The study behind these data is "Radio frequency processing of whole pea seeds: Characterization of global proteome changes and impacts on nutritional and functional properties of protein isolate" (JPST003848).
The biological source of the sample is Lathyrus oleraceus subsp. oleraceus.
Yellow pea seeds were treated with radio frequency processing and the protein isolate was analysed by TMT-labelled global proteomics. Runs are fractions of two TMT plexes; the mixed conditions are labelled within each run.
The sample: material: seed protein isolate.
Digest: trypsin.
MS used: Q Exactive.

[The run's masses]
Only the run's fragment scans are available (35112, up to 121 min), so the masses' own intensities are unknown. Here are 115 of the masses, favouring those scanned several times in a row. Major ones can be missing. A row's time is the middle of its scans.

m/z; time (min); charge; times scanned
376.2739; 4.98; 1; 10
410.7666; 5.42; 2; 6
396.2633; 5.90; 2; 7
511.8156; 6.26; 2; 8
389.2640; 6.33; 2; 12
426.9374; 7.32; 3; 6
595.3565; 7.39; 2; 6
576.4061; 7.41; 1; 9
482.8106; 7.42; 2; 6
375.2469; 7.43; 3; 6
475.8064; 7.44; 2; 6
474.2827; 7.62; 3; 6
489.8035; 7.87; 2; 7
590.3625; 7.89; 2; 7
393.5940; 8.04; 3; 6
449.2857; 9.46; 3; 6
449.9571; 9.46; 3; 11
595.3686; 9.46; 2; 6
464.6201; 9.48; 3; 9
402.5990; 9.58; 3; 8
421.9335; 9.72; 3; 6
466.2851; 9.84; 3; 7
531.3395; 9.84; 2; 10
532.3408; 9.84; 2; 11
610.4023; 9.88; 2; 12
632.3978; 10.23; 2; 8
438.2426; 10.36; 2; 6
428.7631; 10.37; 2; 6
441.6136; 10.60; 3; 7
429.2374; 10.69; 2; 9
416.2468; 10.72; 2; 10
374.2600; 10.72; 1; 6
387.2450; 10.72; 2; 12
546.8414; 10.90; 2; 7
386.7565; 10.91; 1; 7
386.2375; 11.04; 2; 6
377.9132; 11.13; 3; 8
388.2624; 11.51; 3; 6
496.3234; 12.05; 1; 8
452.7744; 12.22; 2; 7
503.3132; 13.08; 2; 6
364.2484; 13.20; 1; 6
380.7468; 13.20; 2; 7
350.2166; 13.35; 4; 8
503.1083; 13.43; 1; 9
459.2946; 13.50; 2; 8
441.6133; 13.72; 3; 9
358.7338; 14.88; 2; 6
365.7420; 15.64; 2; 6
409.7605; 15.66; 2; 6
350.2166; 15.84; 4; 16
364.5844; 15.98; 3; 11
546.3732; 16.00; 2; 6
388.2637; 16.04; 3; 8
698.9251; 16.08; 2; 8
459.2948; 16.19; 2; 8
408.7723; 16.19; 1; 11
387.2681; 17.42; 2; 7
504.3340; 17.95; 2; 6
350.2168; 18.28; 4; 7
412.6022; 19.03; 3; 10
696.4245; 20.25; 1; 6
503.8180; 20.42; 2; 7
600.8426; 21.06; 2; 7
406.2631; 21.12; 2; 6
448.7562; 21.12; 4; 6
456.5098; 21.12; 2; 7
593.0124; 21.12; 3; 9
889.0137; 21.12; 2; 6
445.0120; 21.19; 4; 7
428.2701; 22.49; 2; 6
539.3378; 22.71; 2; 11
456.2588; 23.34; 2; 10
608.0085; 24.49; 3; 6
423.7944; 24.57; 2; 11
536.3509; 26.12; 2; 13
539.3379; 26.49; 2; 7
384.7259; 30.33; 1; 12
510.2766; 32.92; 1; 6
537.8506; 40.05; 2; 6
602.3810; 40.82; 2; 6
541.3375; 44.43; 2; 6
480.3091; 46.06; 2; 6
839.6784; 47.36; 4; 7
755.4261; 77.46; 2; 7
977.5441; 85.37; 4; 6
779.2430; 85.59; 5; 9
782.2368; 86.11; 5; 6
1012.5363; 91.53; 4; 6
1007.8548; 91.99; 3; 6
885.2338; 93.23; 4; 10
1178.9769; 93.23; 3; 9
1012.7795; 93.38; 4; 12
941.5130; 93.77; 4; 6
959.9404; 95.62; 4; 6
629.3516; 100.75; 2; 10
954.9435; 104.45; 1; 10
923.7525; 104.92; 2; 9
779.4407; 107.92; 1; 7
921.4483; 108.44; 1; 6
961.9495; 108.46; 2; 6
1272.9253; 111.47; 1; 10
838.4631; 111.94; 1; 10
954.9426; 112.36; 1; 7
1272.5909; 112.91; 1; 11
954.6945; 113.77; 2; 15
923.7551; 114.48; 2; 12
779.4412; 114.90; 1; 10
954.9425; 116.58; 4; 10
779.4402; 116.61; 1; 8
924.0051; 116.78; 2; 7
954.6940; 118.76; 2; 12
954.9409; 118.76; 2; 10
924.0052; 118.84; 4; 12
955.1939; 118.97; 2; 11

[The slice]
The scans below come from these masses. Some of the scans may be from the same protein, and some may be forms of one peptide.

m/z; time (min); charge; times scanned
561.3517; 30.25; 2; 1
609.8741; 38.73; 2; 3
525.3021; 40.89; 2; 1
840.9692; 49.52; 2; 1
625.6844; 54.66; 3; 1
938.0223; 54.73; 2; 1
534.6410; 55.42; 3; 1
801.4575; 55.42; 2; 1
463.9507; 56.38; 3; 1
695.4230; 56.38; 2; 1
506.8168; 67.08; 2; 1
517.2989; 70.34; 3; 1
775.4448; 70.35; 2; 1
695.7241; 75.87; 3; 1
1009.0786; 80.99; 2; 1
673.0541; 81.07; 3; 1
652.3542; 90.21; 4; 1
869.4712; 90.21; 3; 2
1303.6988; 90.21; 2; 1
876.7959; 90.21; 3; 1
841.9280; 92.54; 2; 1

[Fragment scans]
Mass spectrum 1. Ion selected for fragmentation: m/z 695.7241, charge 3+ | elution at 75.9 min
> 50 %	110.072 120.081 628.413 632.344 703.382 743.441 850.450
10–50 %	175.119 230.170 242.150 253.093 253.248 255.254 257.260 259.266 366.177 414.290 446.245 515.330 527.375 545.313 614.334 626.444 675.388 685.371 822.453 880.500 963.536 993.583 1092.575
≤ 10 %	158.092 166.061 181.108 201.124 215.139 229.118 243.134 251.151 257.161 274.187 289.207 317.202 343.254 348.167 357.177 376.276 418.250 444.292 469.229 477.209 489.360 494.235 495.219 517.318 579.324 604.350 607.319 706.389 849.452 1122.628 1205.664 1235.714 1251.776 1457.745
Matched peaks: 175.12: y1, 274.19: y2, 444.29: y4, 515.33: y5, 628.41: y6, 743.44: y7, 880.50: y8, 993.58: y9, 1122.63: y10, 1235.71: y11, 317.20: b1, 446.25: b2, 545.31: b3, 632.34: b4, 703.38: b5, 850.45: b6, 963.54: b7, 1092.58: b8, 1205.66: b9, 1457.75: b11, 158.09: y1-NH3, 257.16: y2-NH3, 614.33: b4-H2O, 685.37: b5-H2O, 289.21: a1, 418.25: a2, 517.32: a3, 604.35: a4, 675.39: a5, 822.45: a6, 201.12: int EV-CO, 215.14: int LE-CO, 229.12: int EV, 242.15: int IAG, 243.13: int LE, 251.15: int IH, 253.09: int HD, 357.18: int DIAG, 366.18: int IHD, 495.22: int EIHD, 110.07: imm H, 120.08: imm F, 230.17: tag ion
Candidates, best first:
#1 (tmt)-SEVSAFLEIHDIAGLVR | 0.99

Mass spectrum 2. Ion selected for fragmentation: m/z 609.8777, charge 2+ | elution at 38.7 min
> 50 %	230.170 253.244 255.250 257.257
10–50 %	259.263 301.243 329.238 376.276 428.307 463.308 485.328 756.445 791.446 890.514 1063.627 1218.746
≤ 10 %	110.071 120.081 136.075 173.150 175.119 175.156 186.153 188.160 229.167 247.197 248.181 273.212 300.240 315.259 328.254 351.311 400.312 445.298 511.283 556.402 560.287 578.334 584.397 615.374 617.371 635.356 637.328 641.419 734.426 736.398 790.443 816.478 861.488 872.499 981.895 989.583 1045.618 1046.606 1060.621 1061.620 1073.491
Matched peaks: 376.28: y1, 463.31: y2, 578.33: y3, 635.36: y4, 734.43: y5, 791.45: y6, 890.51: y7, 329.24: b1, 428.31: b2, 485.33: b3, 584.40: b4, 641.42: b5, 756.45: b6, 445.30: y2-H2O, 872.50: y7-H2O, 301.24: a1, 400.31: a2, 556.40: a4, 1218.75: parent, 230.17: tag ion
Candidates, best first:
#1 (tmt)-VVGVGDSK(tmt) | 0.99

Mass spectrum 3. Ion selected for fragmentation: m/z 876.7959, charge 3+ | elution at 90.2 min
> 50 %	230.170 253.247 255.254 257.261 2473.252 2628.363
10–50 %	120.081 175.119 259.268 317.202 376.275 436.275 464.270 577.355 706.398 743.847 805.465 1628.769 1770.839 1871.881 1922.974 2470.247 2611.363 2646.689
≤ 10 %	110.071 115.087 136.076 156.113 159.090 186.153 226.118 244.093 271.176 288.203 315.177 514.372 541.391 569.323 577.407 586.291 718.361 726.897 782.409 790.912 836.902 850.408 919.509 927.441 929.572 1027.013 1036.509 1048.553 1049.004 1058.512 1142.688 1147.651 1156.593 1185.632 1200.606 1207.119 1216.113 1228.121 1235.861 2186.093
Matched peaks: 175.12: y1, 288.20: y2, 514.37: y4, 929.57: y9, 1142.69: y12, 790.91: y16++, 1922.97: y19, 1156.59: y22++, 317.20: b1, 464.27: b2, 577.36: b3, 706.40: b4, 805.47: b5, 919.51: b6, 1048.55: b7, 1628.77: b13, 1770.84: b15, 1871.88: b16, 271.18: y2-NH3, 782.41: y16-NH3++, 436.28: a2, 2628.36: parent, 120.08: imm F, 230.17: tag ion
Candidates, best first:
#1 (tmt)-SFIEVNEEGTEAAAATAATILLR, carrying a sodium ion in place of a proton (+21.982 Da) at an undetermined site | 0.90

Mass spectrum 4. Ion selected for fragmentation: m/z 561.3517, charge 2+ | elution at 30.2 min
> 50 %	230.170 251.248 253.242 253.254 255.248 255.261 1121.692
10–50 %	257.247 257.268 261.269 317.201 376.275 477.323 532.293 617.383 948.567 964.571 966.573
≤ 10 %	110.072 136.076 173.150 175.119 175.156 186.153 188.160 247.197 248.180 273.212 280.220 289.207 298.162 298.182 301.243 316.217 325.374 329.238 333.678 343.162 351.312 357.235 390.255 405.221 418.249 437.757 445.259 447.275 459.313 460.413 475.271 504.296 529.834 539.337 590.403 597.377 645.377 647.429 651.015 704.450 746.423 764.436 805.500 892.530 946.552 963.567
Matched peaks: 376.28: y1, 477.32: y2, 590.40: y3, 647.43: y4, 704.45: y5, 805.50: y6, 317.20: b1, 418.25: b2, 475.27: b3, 532.29: b4, 645.38: b5, 746.42: b6, 459.31: y2-H2O, 289.21: a1, 390.26: a2, 447.28: a3, 504.30: a4, 617.38: a5, 1121.69: parent, 230.17: tag ion
Candidates, best first:
#1 (tmt)-STGGLTK(tmt) | 0.85
#2 another sequence or form | 0.15

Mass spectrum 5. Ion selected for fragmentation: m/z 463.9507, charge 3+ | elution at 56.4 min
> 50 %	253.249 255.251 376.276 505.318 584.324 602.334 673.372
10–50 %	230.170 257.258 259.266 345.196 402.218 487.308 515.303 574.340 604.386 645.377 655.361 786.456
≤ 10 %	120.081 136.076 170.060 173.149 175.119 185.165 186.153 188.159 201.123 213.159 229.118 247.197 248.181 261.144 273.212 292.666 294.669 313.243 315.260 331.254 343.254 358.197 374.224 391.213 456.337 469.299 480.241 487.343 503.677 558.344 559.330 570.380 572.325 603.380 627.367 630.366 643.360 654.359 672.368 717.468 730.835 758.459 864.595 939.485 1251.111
Matched peaks: 376.28: y1, 505.32: y2, 604.39: y3, 717.47: y4, 345.20: b1, 402.22: b2, 515.30: b3, 602.33: b4, 673.37: b5, 786.46: b6, 584.32: b4-H2O, 655.36: b5-H2O, 374.22: a2, 487.31: a3, 574.34: a4, 645.38: a5, 758.46: a6, 185.17: int LV-CO, 201.12: int LS, 213.16: int LV, 229.12: int VE, 230.17: tag ion
Candidates, best first:
#1 (tmt)-DGLSALVEK(tmt) | 0.99

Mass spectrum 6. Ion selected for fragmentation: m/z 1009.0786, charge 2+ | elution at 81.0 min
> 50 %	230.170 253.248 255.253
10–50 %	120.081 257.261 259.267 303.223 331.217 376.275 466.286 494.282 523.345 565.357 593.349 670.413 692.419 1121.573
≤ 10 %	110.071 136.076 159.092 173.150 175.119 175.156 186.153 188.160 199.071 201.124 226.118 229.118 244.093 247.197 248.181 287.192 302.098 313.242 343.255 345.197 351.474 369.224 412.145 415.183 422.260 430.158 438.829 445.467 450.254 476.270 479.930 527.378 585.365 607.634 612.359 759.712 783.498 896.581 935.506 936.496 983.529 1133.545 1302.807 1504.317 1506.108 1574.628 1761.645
Matched peaks: 376.28: y1, 523.35: y2, 670.41: y3, 783.50: y4, 896.58: y5, 331.22: b1, 494.28: b2, 593.35: b3, 692.42: b4, 935.51: b6, 1121.57: b8, 476.27: b2-H2O, 303.22: a1, 466.29: a2, 565.36: a3, 302.10: int DAD, 415.18: int DADI, 430.16: int QDAD, 120.08: imm F, 136.08: imm Y, 230.17: tag ion
Candidates, best first:
#1 (tmt)-TYVVQDADIIFFK(tmt) | 0.99

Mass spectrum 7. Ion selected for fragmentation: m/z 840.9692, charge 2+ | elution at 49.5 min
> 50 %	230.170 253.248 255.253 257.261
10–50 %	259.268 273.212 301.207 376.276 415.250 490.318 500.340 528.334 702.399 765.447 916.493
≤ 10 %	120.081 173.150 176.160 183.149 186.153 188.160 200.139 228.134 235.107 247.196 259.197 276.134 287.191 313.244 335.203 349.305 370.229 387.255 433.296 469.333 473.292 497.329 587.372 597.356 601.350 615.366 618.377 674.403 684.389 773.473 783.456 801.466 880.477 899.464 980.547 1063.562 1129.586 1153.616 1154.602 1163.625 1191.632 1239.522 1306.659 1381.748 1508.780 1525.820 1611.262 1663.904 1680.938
Matched peaks: 376.28: y1, 490.32: y2, 618.38: y3, 765.45: y4, 880.48: y5, 301.21: b1, 415.25: b2, 528.33: b3, 615.37: b4, 702.40: b5, 801.47: b6, 916.49: b7, 1063.56: b8, 473.29: y2-NH3, 601.35: y3-NH3, 597.36: b4-H2O, 684.39: b5-H2O, 783.46: b6-H2O, 899.46: b7-NH3, 273.21: a1, 387.26: a2, 500.34: a3, 587.37: a4, 674.40: a5, 773.47: a6, 1680.94: parent, 120.08: imm F, 230.17: tag ion
Candidates, best first:
#1 (tmt)-ANLSSVDFQNK(tmt) | 0.99

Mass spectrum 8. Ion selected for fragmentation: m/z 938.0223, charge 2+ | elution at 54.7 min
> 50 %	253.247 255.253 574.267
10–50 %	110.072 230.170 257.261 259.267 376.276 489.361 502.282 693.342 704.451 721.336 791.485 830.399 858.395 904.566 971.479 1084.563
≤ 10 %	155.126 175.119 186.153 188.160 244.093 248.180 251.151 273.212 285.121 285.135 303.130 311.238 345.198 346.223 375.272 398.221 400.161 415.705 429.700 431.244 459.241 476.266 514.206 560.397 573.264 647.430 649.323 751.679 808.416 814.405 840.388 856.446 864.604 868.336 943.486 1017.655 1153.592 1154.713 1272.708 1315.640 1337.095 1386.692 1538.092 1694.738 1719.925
Matched peaks: 376.28: y1, 489.36: y2, 560.40: y3, 647.43: y4, 704.45: y5, 791.49: y6, 904.57: y7, 1017.66: y8, 1154.71: y9, 345.20: b1, 459.24: b2, 574.27: b3, 721.34: b4, 858.40: b5, 971.48: b6, 1084.56: b7, 1315.64: b10, 1386.69: b11, 840.39: b5-H2O, 1153.59: b8-H2O, 649.32: b10-H2O++, 431.24: a2, 693.34: a4, 830.40: a5, 943.49: a6, 251.15: int HL, 285.14: int FH, 303.13: int SGSA, 398.22: int FHL, 400.16: int DFH, 514.21: int NDFH, 110.07: imm H, 230.17: tag ion
Candidates, best first:
#1 (tmt)-DNDFHLLSGSAIK(tmt) | 0.99

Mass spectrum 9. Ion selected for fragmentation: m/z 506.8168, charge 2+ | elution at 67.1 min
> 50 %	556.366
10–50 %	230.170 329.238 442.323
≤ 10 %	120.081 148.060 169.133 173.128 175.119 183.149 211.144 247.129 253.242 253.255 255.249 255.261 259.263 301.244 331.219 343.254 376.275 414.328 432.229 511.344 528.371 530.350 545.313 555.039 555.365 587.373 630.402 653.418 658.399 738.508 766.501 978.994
Matched peaks: 148.06: y1, 247.13: y2, 329.24: b1, 442.32: b2, 556.37: b3, 653.42: b4, 766.50: b5, 301.24: a1, 414.33: a2, 528.37: a3, 738.51: a5, 183.15: int PL-CO, 211.14: int PL, 230.17: tag ion
Candidates, best first:
#1 (tmt)-VLNPLVE | 0.98

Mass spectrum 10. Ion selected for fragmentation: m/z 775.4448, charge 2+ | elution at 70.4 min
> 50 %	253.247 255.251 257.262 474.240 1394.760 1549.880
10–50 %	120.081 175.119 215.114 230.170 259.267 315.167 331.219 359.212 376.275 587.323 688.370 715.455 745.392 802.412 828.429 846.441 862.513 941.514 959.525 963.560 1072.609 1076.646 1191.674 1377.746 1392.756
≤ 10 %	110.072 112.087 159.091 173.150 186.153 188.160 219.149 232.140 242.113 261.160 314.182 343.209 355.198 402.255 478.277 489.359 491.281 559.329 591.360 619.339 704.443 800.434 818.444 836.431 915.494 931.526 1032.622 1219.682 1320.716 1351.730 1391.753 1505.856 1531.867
Matched peaks: 175.12: y1, 232.14: y2, 478.28: y4, 591.36: y5, 704.44: y6, 862.51: y8, 963.56: y9, 1076.65: y10, 1191.67: y11, 359.21: b1, 474.24: b2, 587.32: b3, 688.37: b4, 745.39: b5, 846.44: b6, 959.53: b7, 1072.61: b8, 1219.68: b9, 215.11: y2-NH3, 314.18: y3-NH3, 828.43: b6-H2O, 941.51: b7-H2O, 331.22: a1, 559.33: a3, 818.44: a6, 931.53: a7, 1549.88: parent, 261.16: int LF, 112.09: imm R-NH3, 120.08: imm F, 230.17: tag ion
Candidates, best first:
#1 (tmt)-EDLTGTILFVGR | 0.99

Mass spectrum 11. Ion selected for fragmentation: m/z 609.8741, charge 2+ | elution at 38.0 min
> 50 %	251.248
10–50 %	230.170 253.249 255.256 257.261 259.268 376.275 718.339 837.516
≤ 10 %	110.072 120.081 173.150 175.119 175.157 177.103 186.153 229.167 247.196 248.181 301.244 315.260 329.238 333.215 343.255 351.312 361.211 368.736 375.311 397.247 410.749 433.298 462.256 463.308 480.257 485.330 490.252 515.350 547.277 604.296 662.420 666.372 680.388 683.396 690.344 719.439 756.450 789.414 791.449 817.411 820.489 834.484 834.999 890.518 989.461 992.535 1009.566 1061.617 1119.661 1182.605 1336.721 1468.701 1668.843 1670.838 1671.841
Same precursor as scan 2. Recurring here: that scan's b1, b3, b6, y1, y2, y6 and y7.
Matched peaks: 376.28: y1, 463.31: y2, 791.45: y6, 890.52: y7, 329.24: b1, 485.33: b3, 756.45: b6, 301.24: a1, 230.17: tag ion
Candidates, best first:
#1 (tmt)-VVGVGDSK(tmt) | 0.90

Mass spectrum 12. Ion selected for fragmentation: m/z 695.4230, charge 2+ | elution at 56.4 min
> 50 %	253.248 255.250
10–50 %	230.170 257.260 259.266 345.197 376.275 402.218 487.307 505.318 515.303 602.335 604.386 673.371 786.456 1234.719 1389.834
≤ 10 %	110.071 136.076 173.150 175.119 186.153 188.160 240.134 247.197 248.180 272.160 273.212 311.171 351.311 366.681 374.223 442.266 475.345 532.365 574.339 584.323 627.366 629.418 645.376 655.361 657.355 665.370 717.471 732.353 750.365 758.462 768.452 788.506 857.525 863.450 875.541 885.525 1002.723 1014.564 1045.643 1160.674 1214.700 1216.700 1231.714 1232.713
Same neutral mass as scan 5, in a different charge state and at about the same time. Shared peaks include scan 5's b3, b4, b5, b6, y1, y2, y3 and y4.
Matched peaks: 376.28: y1, 505.32: y2, 604.39: y3, 717.47: y4, 788.51: y5, 875.54: y6, 1045.64: y8, 345.20: b1, 402.22: b2, 515.30: b3, 602.34: b4, 673.37: b5, 786.46: b6, 885.53: b7, 1014.56: b8, 857.53: y6-H2O, 584.32: b4-H2O, 655.36: b5-H2O, 768.45: b6-H2O, 374.22: a2, 487.31: a3, 574.34: a4, 645.38: a5, 758.46: a6, 1389.83: parent, 272.16: int LSA, 230.17: tag ion
Candidates, best first:
#1 (tmt)-DGLSALVEK(tmt) | 0.99

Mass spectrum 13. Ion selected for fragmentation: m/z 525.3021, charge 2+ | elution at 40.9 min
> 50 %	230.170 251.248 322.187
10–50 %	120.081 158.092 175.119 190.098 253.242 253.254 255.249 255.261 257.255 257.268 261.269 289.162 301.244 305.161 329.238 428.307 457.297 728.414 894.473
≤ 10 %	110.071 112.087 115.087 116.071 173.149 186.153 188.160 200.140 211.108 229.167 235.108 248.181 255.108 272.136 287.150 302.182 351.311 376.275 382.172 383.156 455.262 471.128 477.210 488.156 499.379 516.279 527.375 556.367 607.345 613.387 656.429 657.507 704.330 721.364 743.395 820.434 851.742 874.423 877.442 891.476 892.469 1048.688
Matched peaks: 175.12: y1, 322.19: y2, 721.36: y6, 329.24: b1, 457.30: b2, 556.37: b3, 613.39: b4, 728.41: b5, 158.09: y1-NH3, 305.16: y2-NH3, 477.21: y4-NH3, 704.33: y6-NH3, 301.24: a1, 112.09: imm R-NH3, 120.08: imm F, 230.17: tag ion
Candidates, best first:
#1 (tmt)-VQVGDFR | 0.99

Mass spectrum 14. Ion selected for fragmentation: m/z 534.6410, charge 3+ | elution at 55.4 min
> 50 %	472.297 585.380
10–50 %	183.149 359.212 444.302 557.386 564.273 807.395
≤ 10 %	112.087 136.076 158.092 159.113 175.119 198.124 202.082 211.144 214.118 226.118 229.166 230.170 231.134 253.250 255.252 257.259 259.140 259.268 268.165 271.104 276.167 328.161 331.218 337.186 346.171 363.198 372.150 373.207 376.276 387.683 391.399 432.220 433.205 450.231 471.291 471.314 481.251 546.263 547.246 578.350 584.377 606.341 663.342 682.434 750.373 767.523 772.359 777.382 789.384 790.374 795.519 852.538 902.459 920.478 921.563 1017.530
Matched peaks: 175.12: y1, 276.17: y2, 363.20: y3, 450.23: y4, 564.27: y5, 663.34: y6, 750.37: y7, 807.40: y8, 920.48: y9, 1017.53: y10, 359.21: b1, 472.30: b2, 585.38: b3, 682.43: b4, 795.52: b5, 852.54: b6, 158.09: y1-NH3, 259.14: y2-NH3, 346.17: y3-NH3, 432.22: y4-H2O, 433.21: y4-NH3, 546.26: y5-H2O, 547.25: y5-NH3, 789.38: y8-H2O, 790.37: y8-NH3, 921.56: b7-H2O, 331.22: a1, 444.30: a2, 557.39: a3, 767.52: a5, 183.15: int LP-CO, 202.08: int NS, 211.14: int LP, 214.12: int VN, 268.17: int PIG, 112.09: imm R-NH3, 230.17: tag ion
Candidates, best first:
#1 (tmt)-ELLPIGSVNSSTR | 0.99

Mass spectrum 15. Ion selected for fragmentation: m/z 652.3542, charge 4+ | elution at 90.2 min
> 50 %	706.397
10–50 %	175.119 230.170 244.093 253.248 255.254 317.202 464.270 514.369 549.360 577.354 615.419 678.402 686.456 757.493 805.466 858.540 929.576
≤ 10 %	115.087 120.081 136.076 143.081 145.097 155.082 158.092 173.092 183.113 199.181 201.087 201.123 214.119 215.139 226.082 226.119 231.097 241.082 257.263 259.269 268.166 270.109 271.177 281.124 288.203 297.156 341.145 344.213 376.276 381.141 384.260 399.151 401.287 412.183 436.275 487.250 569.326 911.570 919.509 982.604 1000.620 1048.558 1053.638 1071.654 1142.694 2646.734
Against scan 3, the neutral mass is about 21.98 Da lighter. The peaks in common include that scan's b5, b6, b7, y1, y2, y4, y9 and y12.
Matched peaks: 175.12: y1, 288.20: y2, 401.29: y3, 514.37: y4, 615.42: y5, 686.46: y6, 757.49: y7, 858.54: y8, 929.58: y9, 1000.62: y10, 1071.65: y11, 1142.69: y12, 317.20: b1, 464.27: b2, 577.35: b3, 706.40: b4, 805.47: b5, 919.51: b6, 1048.56: b7, 158.09: y1-NH3, 271.18: y2-NH3, 384.26: y3-NH3, 911.57: y9-H2O, 982.60: y10-H2O, 1053.64: y11-H2O, 436.28: a2, 549.36: a3, 678.40: a4, 115.09: int AA-CO, 143.08: int AA, 145.10: int AT-CO, 155.08: int AT-H2O, 173.09: int AT, 201.09: int EA, 214.12: int VN, 215.14: int TI, 226.08: int NE-H2O, 231.10: int TE, 244.09: int NE, 120.08: imm F, 230.17: tag ion
Candidates, best first:
#1 (tmt)-SFIEVNEEGTEAAAATAATILLR | 0.99

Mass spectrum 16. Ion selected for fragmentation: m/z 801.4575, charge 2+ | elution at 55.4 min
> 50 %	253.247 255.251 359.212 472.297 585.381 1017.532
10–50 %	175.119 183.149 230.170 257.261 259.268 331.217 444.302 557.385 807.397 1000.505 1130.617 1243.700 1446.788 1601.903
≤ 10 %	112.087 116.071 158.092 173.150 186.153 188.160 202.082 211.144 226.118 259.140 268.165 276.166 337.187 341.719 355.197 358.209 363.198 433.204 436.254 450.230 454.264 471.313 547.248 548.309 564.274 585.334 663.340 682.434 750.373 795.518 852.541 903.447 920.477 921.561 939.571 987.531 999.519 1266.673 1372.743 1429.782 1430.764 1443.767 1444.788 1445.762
Same neutral mass as scan 14, at another charge and at about the same time. Recurring here: scan 14's y3, y4, y5, y6, y7, y8, y9 and y10.
Matched peaks: 175.12: y1, 276.17: y2, 363.20: y3, 450.23: y4, 564.27: y5, 663.34: y6, 750.37: y7, 807.40: y8, 920.48: y9, 1017.53: y10, 1130.62: y11, 1243.70: y12, 359.21: b1, 472.30: b2, 585.38: b3, 682.43: b4, 795.52: b5, 852.54: b6, 939.57: b7, 158.09: y1-NH3, 259.14: y2-NH3, 433.20: y4-NH3, 547.25: y5-NH3, 903.45: y9-NH3, 999.52: y10-H2O, 1000.51: y10-NH3, 921.56: b7-H2O, 331.22: a1, 444.30: a2, 557.39: a3, 1601.90: parent, 183.15: int LP-CO, 202.08: int NS, 211.14: int LP, 268.17: int PIG, 355.20: int PIGS, 454.26: int PIGSV, 112.09: imm R-NH3, 230.17: tag ion
Candidates, best first:
#1 (tmt)-ELLPIGSVNSSTR | 0.99

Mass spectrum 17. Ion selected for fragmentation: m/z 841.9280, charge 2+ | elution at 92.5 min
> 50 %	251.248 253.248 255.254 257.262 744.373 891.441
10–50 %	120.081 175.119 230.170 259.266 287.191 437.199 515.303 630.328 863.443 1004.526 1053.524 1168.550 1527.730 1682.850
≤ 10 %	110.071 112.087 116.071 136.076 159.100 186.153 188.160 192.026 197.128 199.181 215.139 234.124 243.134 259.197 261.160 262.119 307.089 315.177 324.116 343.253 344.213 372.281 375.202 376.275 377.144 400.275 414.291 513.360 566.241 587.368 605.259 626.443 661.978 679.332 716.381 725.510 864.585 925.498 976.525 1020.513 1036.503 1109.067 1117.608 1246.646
Matched peaks: 175.12: y1, 324.12: y2, 437.20: y3, 566.24: y4, 679.33: y5, 1053.52: y8, 1168.55: y9, 287.19: b1, 400.28: b2, 515.30: b3, 630.33: b4, 744.37: b5, 891.44: b6, 1004.53: b7, 1117.61: b8, 1246.65: b9, 307.09: y2-NH3, 1036.50: y8-NH3, 259.20: a1, 372.28: a2, 716.38: a5, 863.44: a6, 976.53: a7, 1682.85: parent, 375.20: int NFL, 377.14: int DNF, 112.09: imm R-NH3, 120.08: imm F, 230.17: tag ion
Candidates, best first:
#1 [+229.1629]-GLDDNFLLELC[+45.9877]R | 0.90

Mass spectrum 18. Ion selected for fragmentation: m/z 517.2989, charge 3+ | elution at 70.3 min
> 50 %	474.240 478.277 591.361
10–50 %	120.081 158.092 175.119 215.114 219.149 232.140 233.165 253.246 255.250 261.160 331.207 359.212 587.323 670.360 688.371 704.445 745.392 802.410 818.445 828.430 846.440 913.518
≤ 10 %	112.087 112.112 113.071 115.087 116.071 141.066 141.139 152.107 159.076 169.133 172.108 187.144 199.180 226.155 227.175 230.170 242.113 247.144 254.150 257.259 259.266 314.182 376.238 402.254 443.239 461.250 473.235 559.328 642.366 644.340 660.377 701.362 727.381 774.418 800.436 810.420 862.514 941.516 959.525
The same neutral mass as scan 10, at another charge and at about the same time. Shared peaks include that scan's b6, b7, y1, y2, y4, y5, y6 and y8.
Matched peaks: 175.12: y1, 232.14: y2, 331.21: y3, 478.28: y4, 591.36: y5, 704.45: y6, 862.51: y8, 359.21: b1, 474.24: b2, 587.32: b3, 688.37: b4, 745.39: b5, 846.44: b6, 959.53: b7, 158.09: y1-NH3, 215.11: y2-NH3, 314.18: y3-NH3, 461.25: y4-NH3, 670.36: b4-H2O, 727.38: b5-H2O, 828.43: b6-H2O, 941.52: b7-H2O, 559.33: a3, 660.38: a4, 818.45: a6, 141.07: int TG-H2O, 159.08: int TG, 199.18: int IL-CO, 219.15: int FV-CO, 227.18: int IL, 233.17: int LF-CO, 247.14: int FV, 261.16: int LF, 112.09: imm R-NH3, 120.08: imm F, 230.17: tag ion
Candidates, best first:
#1 (tmt)-EDLTGTILFVGR | 0.99

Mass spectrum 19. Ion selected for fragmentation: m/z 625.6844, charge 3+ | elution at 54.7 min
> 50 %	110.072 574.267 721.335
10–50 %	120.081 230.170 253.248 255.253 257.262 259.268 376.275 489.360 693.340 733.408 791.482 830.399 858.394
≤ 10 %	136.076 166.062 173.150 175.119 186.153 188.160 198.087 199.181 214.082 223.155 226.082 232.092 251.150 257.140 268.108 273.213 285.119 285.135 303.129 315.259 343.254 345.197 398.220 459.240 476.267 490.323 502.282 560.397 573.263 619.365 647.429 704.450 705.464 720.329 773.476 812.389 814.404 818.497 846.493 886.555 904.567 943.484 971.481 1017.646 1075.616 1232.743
The same neutral mass as scan 8, in a different charge state and at about the same time. The peaks in common include scan 8's y1, y2, y3, y4, y5, y6, y7 and y8.
Matched peaks: 376.28: y1, 489.36: y2, 560.40: y3, 647.43: y4, 704.45: y5, 791.48: y6, 904.57: y7, 1017.65: y8, 345.20: b1, 459.24: b2, 574.27: b3, 721.34: b4, 858.39: b5, 971.48: b6, 773.48: y6-H2O, 886.56: y7-H2O, 693.34: a4, 830.40: a5, 943.48: a6, 214.08: int SGS-H2O, 223.16: int HL-CO, 232.09: int SGS, 251.15: int HL, 257.14: int FH-CO, 285.14: int FH, 303.13: int SGSA, 398.22: int FHL, 110.07: imm H, 120.08: imm F, 230.17: tag ion
Candidates, best first:
#1 (tmt)-DNDFHLLSGSAIK(tmt) | 0.99

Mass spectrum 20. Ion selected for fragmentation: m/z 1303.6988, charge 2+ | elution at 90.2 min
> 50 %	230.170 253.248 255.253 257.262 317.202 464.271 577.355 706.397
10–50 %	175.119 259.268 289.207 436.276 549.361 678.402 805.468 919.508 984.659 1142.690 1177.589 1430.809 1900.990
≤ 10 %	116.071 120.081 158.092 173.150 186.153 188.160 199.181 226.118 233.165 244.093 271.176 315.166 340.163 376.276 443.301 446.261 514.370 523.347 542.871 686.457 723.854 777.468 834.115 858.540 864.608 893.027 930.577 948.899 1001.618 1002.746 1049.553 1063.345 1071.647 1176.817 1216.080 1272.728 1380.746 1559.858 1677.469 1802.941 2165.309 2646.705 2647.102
The same neutral mass as scan 15, in a different charge state and at about the same time. Recurring here: that scan's b5, b6, y1, y4, y6, y8, y11 and y12.
Matched peaks: 175.12: y1, 514.37: y4, 686.46: y6, 858.54: y8, 1071.65: y11, 1142.69: y12, 1900.99: y19, 317.20: b1, 464.27: b2, 577.36: b3, 706.40: b4, 805.47: b5, 919.51: b6, 1177.59: b8, 158.09: y1-NH3, 271.18: y2-NH3, 446.26: b2-H2O, 289.21: a1, 436.28: a2, 549.36: a3, 678.40: a4, 777.47: a5, 244.09: int NE, 315.17: int AAAT, 120.08: imm F, 230.17: tag ion
Candidates, best first:
#1 (tmt)-SFIEVNEEGTEAAAATAATILLR | 0.99

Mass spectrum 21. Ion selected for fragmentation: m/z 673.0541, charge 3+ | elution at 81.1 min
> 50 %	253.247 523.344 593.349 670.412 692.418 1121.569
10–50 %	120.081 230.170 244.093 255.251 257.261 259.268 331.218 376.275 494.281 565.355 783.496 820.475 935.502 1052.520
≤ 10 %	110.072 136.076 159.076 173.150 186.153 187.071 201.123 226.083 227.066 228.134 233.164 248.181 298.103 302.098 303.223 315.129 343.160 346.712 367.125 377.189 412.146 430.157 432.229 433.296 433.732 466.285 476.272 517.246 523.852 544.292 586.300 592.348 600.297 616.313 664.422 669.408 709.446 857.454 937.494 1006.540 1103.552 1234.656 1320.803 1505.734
Same neutral mass as scan 6, at another charge and at about the same time. The peaks in common include scan 6's b3, b4, b6, b8, y1, y2, y3 and y4.
Matched peaks: 376.28: y1, 523.34: y2, 670.41: y3, 783.50: y4, 331.22: b1, 494.28: b2, 593.35: b3, 692.42: b4, 820.48: b5, 935.50: b6, 1006.54: b7, 1121.57: b8, 1234.66: b9, 476.27: b2-H2O, 1103.55: b8-H2O, 303.22: a1, 466.29: a2, 565.36: a3, 664.42: a4, 159.08: int DA-CO, 187.07: int DA, 228.13: int VQ, 244.09: int QD, 302.10: int DAD, 315.13: int QDA, 343.16: int VQD, 430.16: int QDAD, 120.08: imm F, 136.08: imm Y, 230.17: tag ion
Candidates, best first:
#1 (tmt)-TYVVQDADIIFFK(tmt) | 0.99

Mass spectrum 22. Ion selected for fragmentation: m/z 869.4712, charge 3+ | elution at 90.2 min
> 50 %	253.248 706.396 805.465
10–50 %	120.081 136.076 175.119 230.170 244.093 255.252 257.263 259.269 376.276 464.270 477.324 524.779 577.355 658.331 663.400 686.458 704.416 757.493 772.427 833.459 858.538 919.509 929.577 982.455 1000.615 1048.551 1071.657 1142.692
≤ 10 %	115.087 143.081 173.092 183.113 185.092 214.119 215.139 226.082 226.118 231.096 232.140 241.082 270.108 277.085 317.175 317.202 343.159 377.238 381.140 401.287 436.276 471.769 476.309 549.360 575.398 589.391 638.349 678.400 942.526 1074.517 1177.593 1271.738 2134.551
The same neutral mass as scan 15, in a different charge state and at about the same time. Recurring here: scan 15's y3, y6, y7, y8, y9, y10, y11 and y12.
Matched peaks: 175.12: y1, 401.29: y3, 686.46: y6, 757.49: y7, 858.54: y8, 929.58: y9, 1000.62: y10, 1071.66: y11, 1142.69: y12, 1271.74: y13, 317.20: b1, 464.27: b2, 577.36: b3, 706.40: b4, 805.47: b5, 919.51: b6, 1048.55: b7, 1177.59: b8, 436.28: a2, 549.36: a3, 678.40: a4, 115.09: int AA-CO, 143.08: int AA, 173.09: int AT, 214.12: int VN, 215.14: int TI, 226.08: int NE-H2O, 231.10: int TE, 244.09: int NE, 343.16: int EVN, 120.08: imm F, 230.17: tag ion
Candidates, best first:
#1 (tmt)-SFIEVNEEGTEAAAATAATILLR | 0.99

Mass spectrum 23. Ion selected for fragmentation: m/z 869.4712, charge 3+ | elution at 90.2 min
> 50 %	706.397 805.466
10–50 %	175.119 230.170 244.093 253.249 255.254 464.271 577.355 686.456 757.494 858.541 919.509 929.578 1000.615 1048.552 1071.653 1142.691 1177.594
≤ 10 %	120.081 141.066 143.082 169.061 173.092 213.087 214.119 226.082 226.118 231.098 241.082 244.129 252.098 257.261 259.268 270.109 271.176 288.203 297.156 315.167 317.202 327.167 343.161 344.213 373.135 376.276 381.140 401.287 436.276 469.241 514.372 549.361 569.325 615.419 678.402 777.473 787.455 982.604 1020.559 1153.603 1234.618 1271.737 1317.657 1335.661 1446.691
The same precursor as scan 22 and at about the same time. Recurring here: scan 22's y6, y7, y8, y9, y10, y11, y12 and y13.
Matched peaks: 175.12: y1, 288.20: y2, 401.29: y3, 514.37: y4, 615.42: y5, 686.46: y6, 757.49: y7, 858.54: y8, 929.58: y9, 1000.62: y10, 1071.65: y11, 1142.69: y12, 1271.74: y13, 317.20: b1, 464.27: b2, 577.36: b3, 706.40: b4, 805.47: b5, 919.51: b6, 1048.55: b7, 1177.59: b8, 1234.62: b9, 1335.66: b10, 271.18: y2-NH3, 982.60: y10-H2O, 787.46: b5-H2O, 1317.66: b10-H2O, 1446.69: b11-H2O, 436.28: a2, 549.36: a3, 678.40: a4, 777.47: a5, 1020.56: a7, 143.08: int AA, 173.09: int AT, 213.09: int TE-H2O, 214.12: int VN, 226.08: int NE-H2O, 226.12: int AAT-H2O, 231.10: int TE, 244.09: int NE, 244.13: int AAT, 315.17: int AAAT, 343.16: int EVN, 373.14: int NEE, 120.08: imm F, 230.17: tag ion
Candidates, best first:
#1 (tmt)-SFIEVNEEGTEAAAATAATILLR | 0.99

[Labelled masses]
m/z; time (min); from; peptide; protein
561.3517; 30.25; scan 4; (tmt)-STGGLTK(tmt); Serpin domain-containing protein (A0A9D4WMC9)
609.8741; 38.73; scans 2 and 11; (tmt)-VVGVGDSK(tmt); Homoserine dehydrogenase (A0A9D4WQ07)
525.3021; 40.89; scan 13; (tmt)-VQVGDFR; Serpin domain-containing protein (A0A9D4WMC9)
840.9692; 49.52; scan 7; (tmt)-ANLSSVDFQNK(tmt); Serpin domain-containing protein (A0A9D4WMC9)
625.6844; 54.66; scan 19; (tmt)-DNDFHLLSGSAIK(tmt); Serpin domain-containing protein (A0A9D4WMC9)
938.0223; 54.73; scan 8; (tmt)-DNDFHLLSGSAIK(tmt); Serpin domain-containing protein (A0A9D4WMC9)
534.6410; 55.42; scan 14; (tmt)-ELLPIGSVNSSTR; Serpin domain-containing protein (A0A9D4WMC9)
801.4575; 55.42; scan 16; (tmt)-ELLPIGSVNSSTR; Serpin domain-containing protein (A0A9D4WMC9)
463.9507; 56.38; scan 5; (tmt)-DGLSALVEK(tmt); Serpin domain-containing protein (A0A9D4WMC9)
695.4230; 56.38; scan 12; (tmt)-DGLSALVEK(tmt); Serpin domain-containing protein (A0A9D4WMC9)
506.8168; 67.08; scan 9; (tmt)-VLNPLVE; Serpin domain-containing protein (A0A9D4WMC9)
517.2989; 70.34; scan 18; (tmt)-EDLTGTILFVGR; Serpin domain-containing protein (A0A9D4WMC9)
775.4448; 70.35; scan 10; (tmt)-EDLTGTILFVGR; Serpin domain-containing protein (A0A9D4WMC9)
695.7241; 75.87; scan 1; (tmt)-SEVSAFLEIHDIAGLVR; Obg-like ATPase 1 (A0A9D5BN33)
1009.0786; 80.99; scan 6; (tmt)-TYVVQDADIIFFK(tmt); Obg-like ATPase 1 (A0A9D5BN33)
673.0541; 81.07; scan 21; (tmt)-TYVVQDADIIFFK(tmt); Obg-like ATPase 1 (A0A9D5BN33)
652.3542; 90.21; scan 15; (tmt)-SFIEVNEEGTEAAAATAATILLR; Serpin domain-containing protein (A0A9D4WMC9)
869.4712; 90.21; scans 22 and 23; (tmt)-SFIEVNEEGTEAAAATAATILLR; Serpin domain-containing protein (A0A9D4WMC9)
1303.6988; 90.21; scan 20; (tmt)-SFIEVNEEGTEAAAATAATILLR; Serpin domain-containing protein (A0A9D4WMC9)
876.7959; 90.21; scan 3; (tmt)-SFIEVNEEGTEAAAATAATILLR plus a sodium ion in place of a proton (+21.982 Da), site not determined; Serpin domain-containing protein (A0A9D4WMC9)
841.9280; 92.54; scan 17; [+229.1629]-GLDDNFLLELC[+45.9877]R; Homoserine dehydrogenase (A0A9D4WQ07)

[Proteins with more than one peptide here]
- Scans 1, 6 and 21: 2 peptides of Obg-like ATPase 1 (KIW84_014590, A0A9D5BN33). These scans cover residues 84-100 and 373-385 of its 394 residues.
- Scans 2, 11 and 17: 2 peptides of Homoserine dehydrogenase (KIW84_053268, A0A9D4WQ07). These scans cover residues 38-45 and 57-68 of its 423 residues.
- Scans 3, 4, 5, 7, 8, 9, 10, 12, 13, 14, 15, 16, 18, 19, 20, 22 and 23: 9 peptides of Serpin domain-containing protein (KIW84_051541, A0A9D4WMC9). These scans cover residues 121-131, 153-165, 189-201, 246-254, 271-277, 303-309, 328-350 and 372-390 of its 390 residues.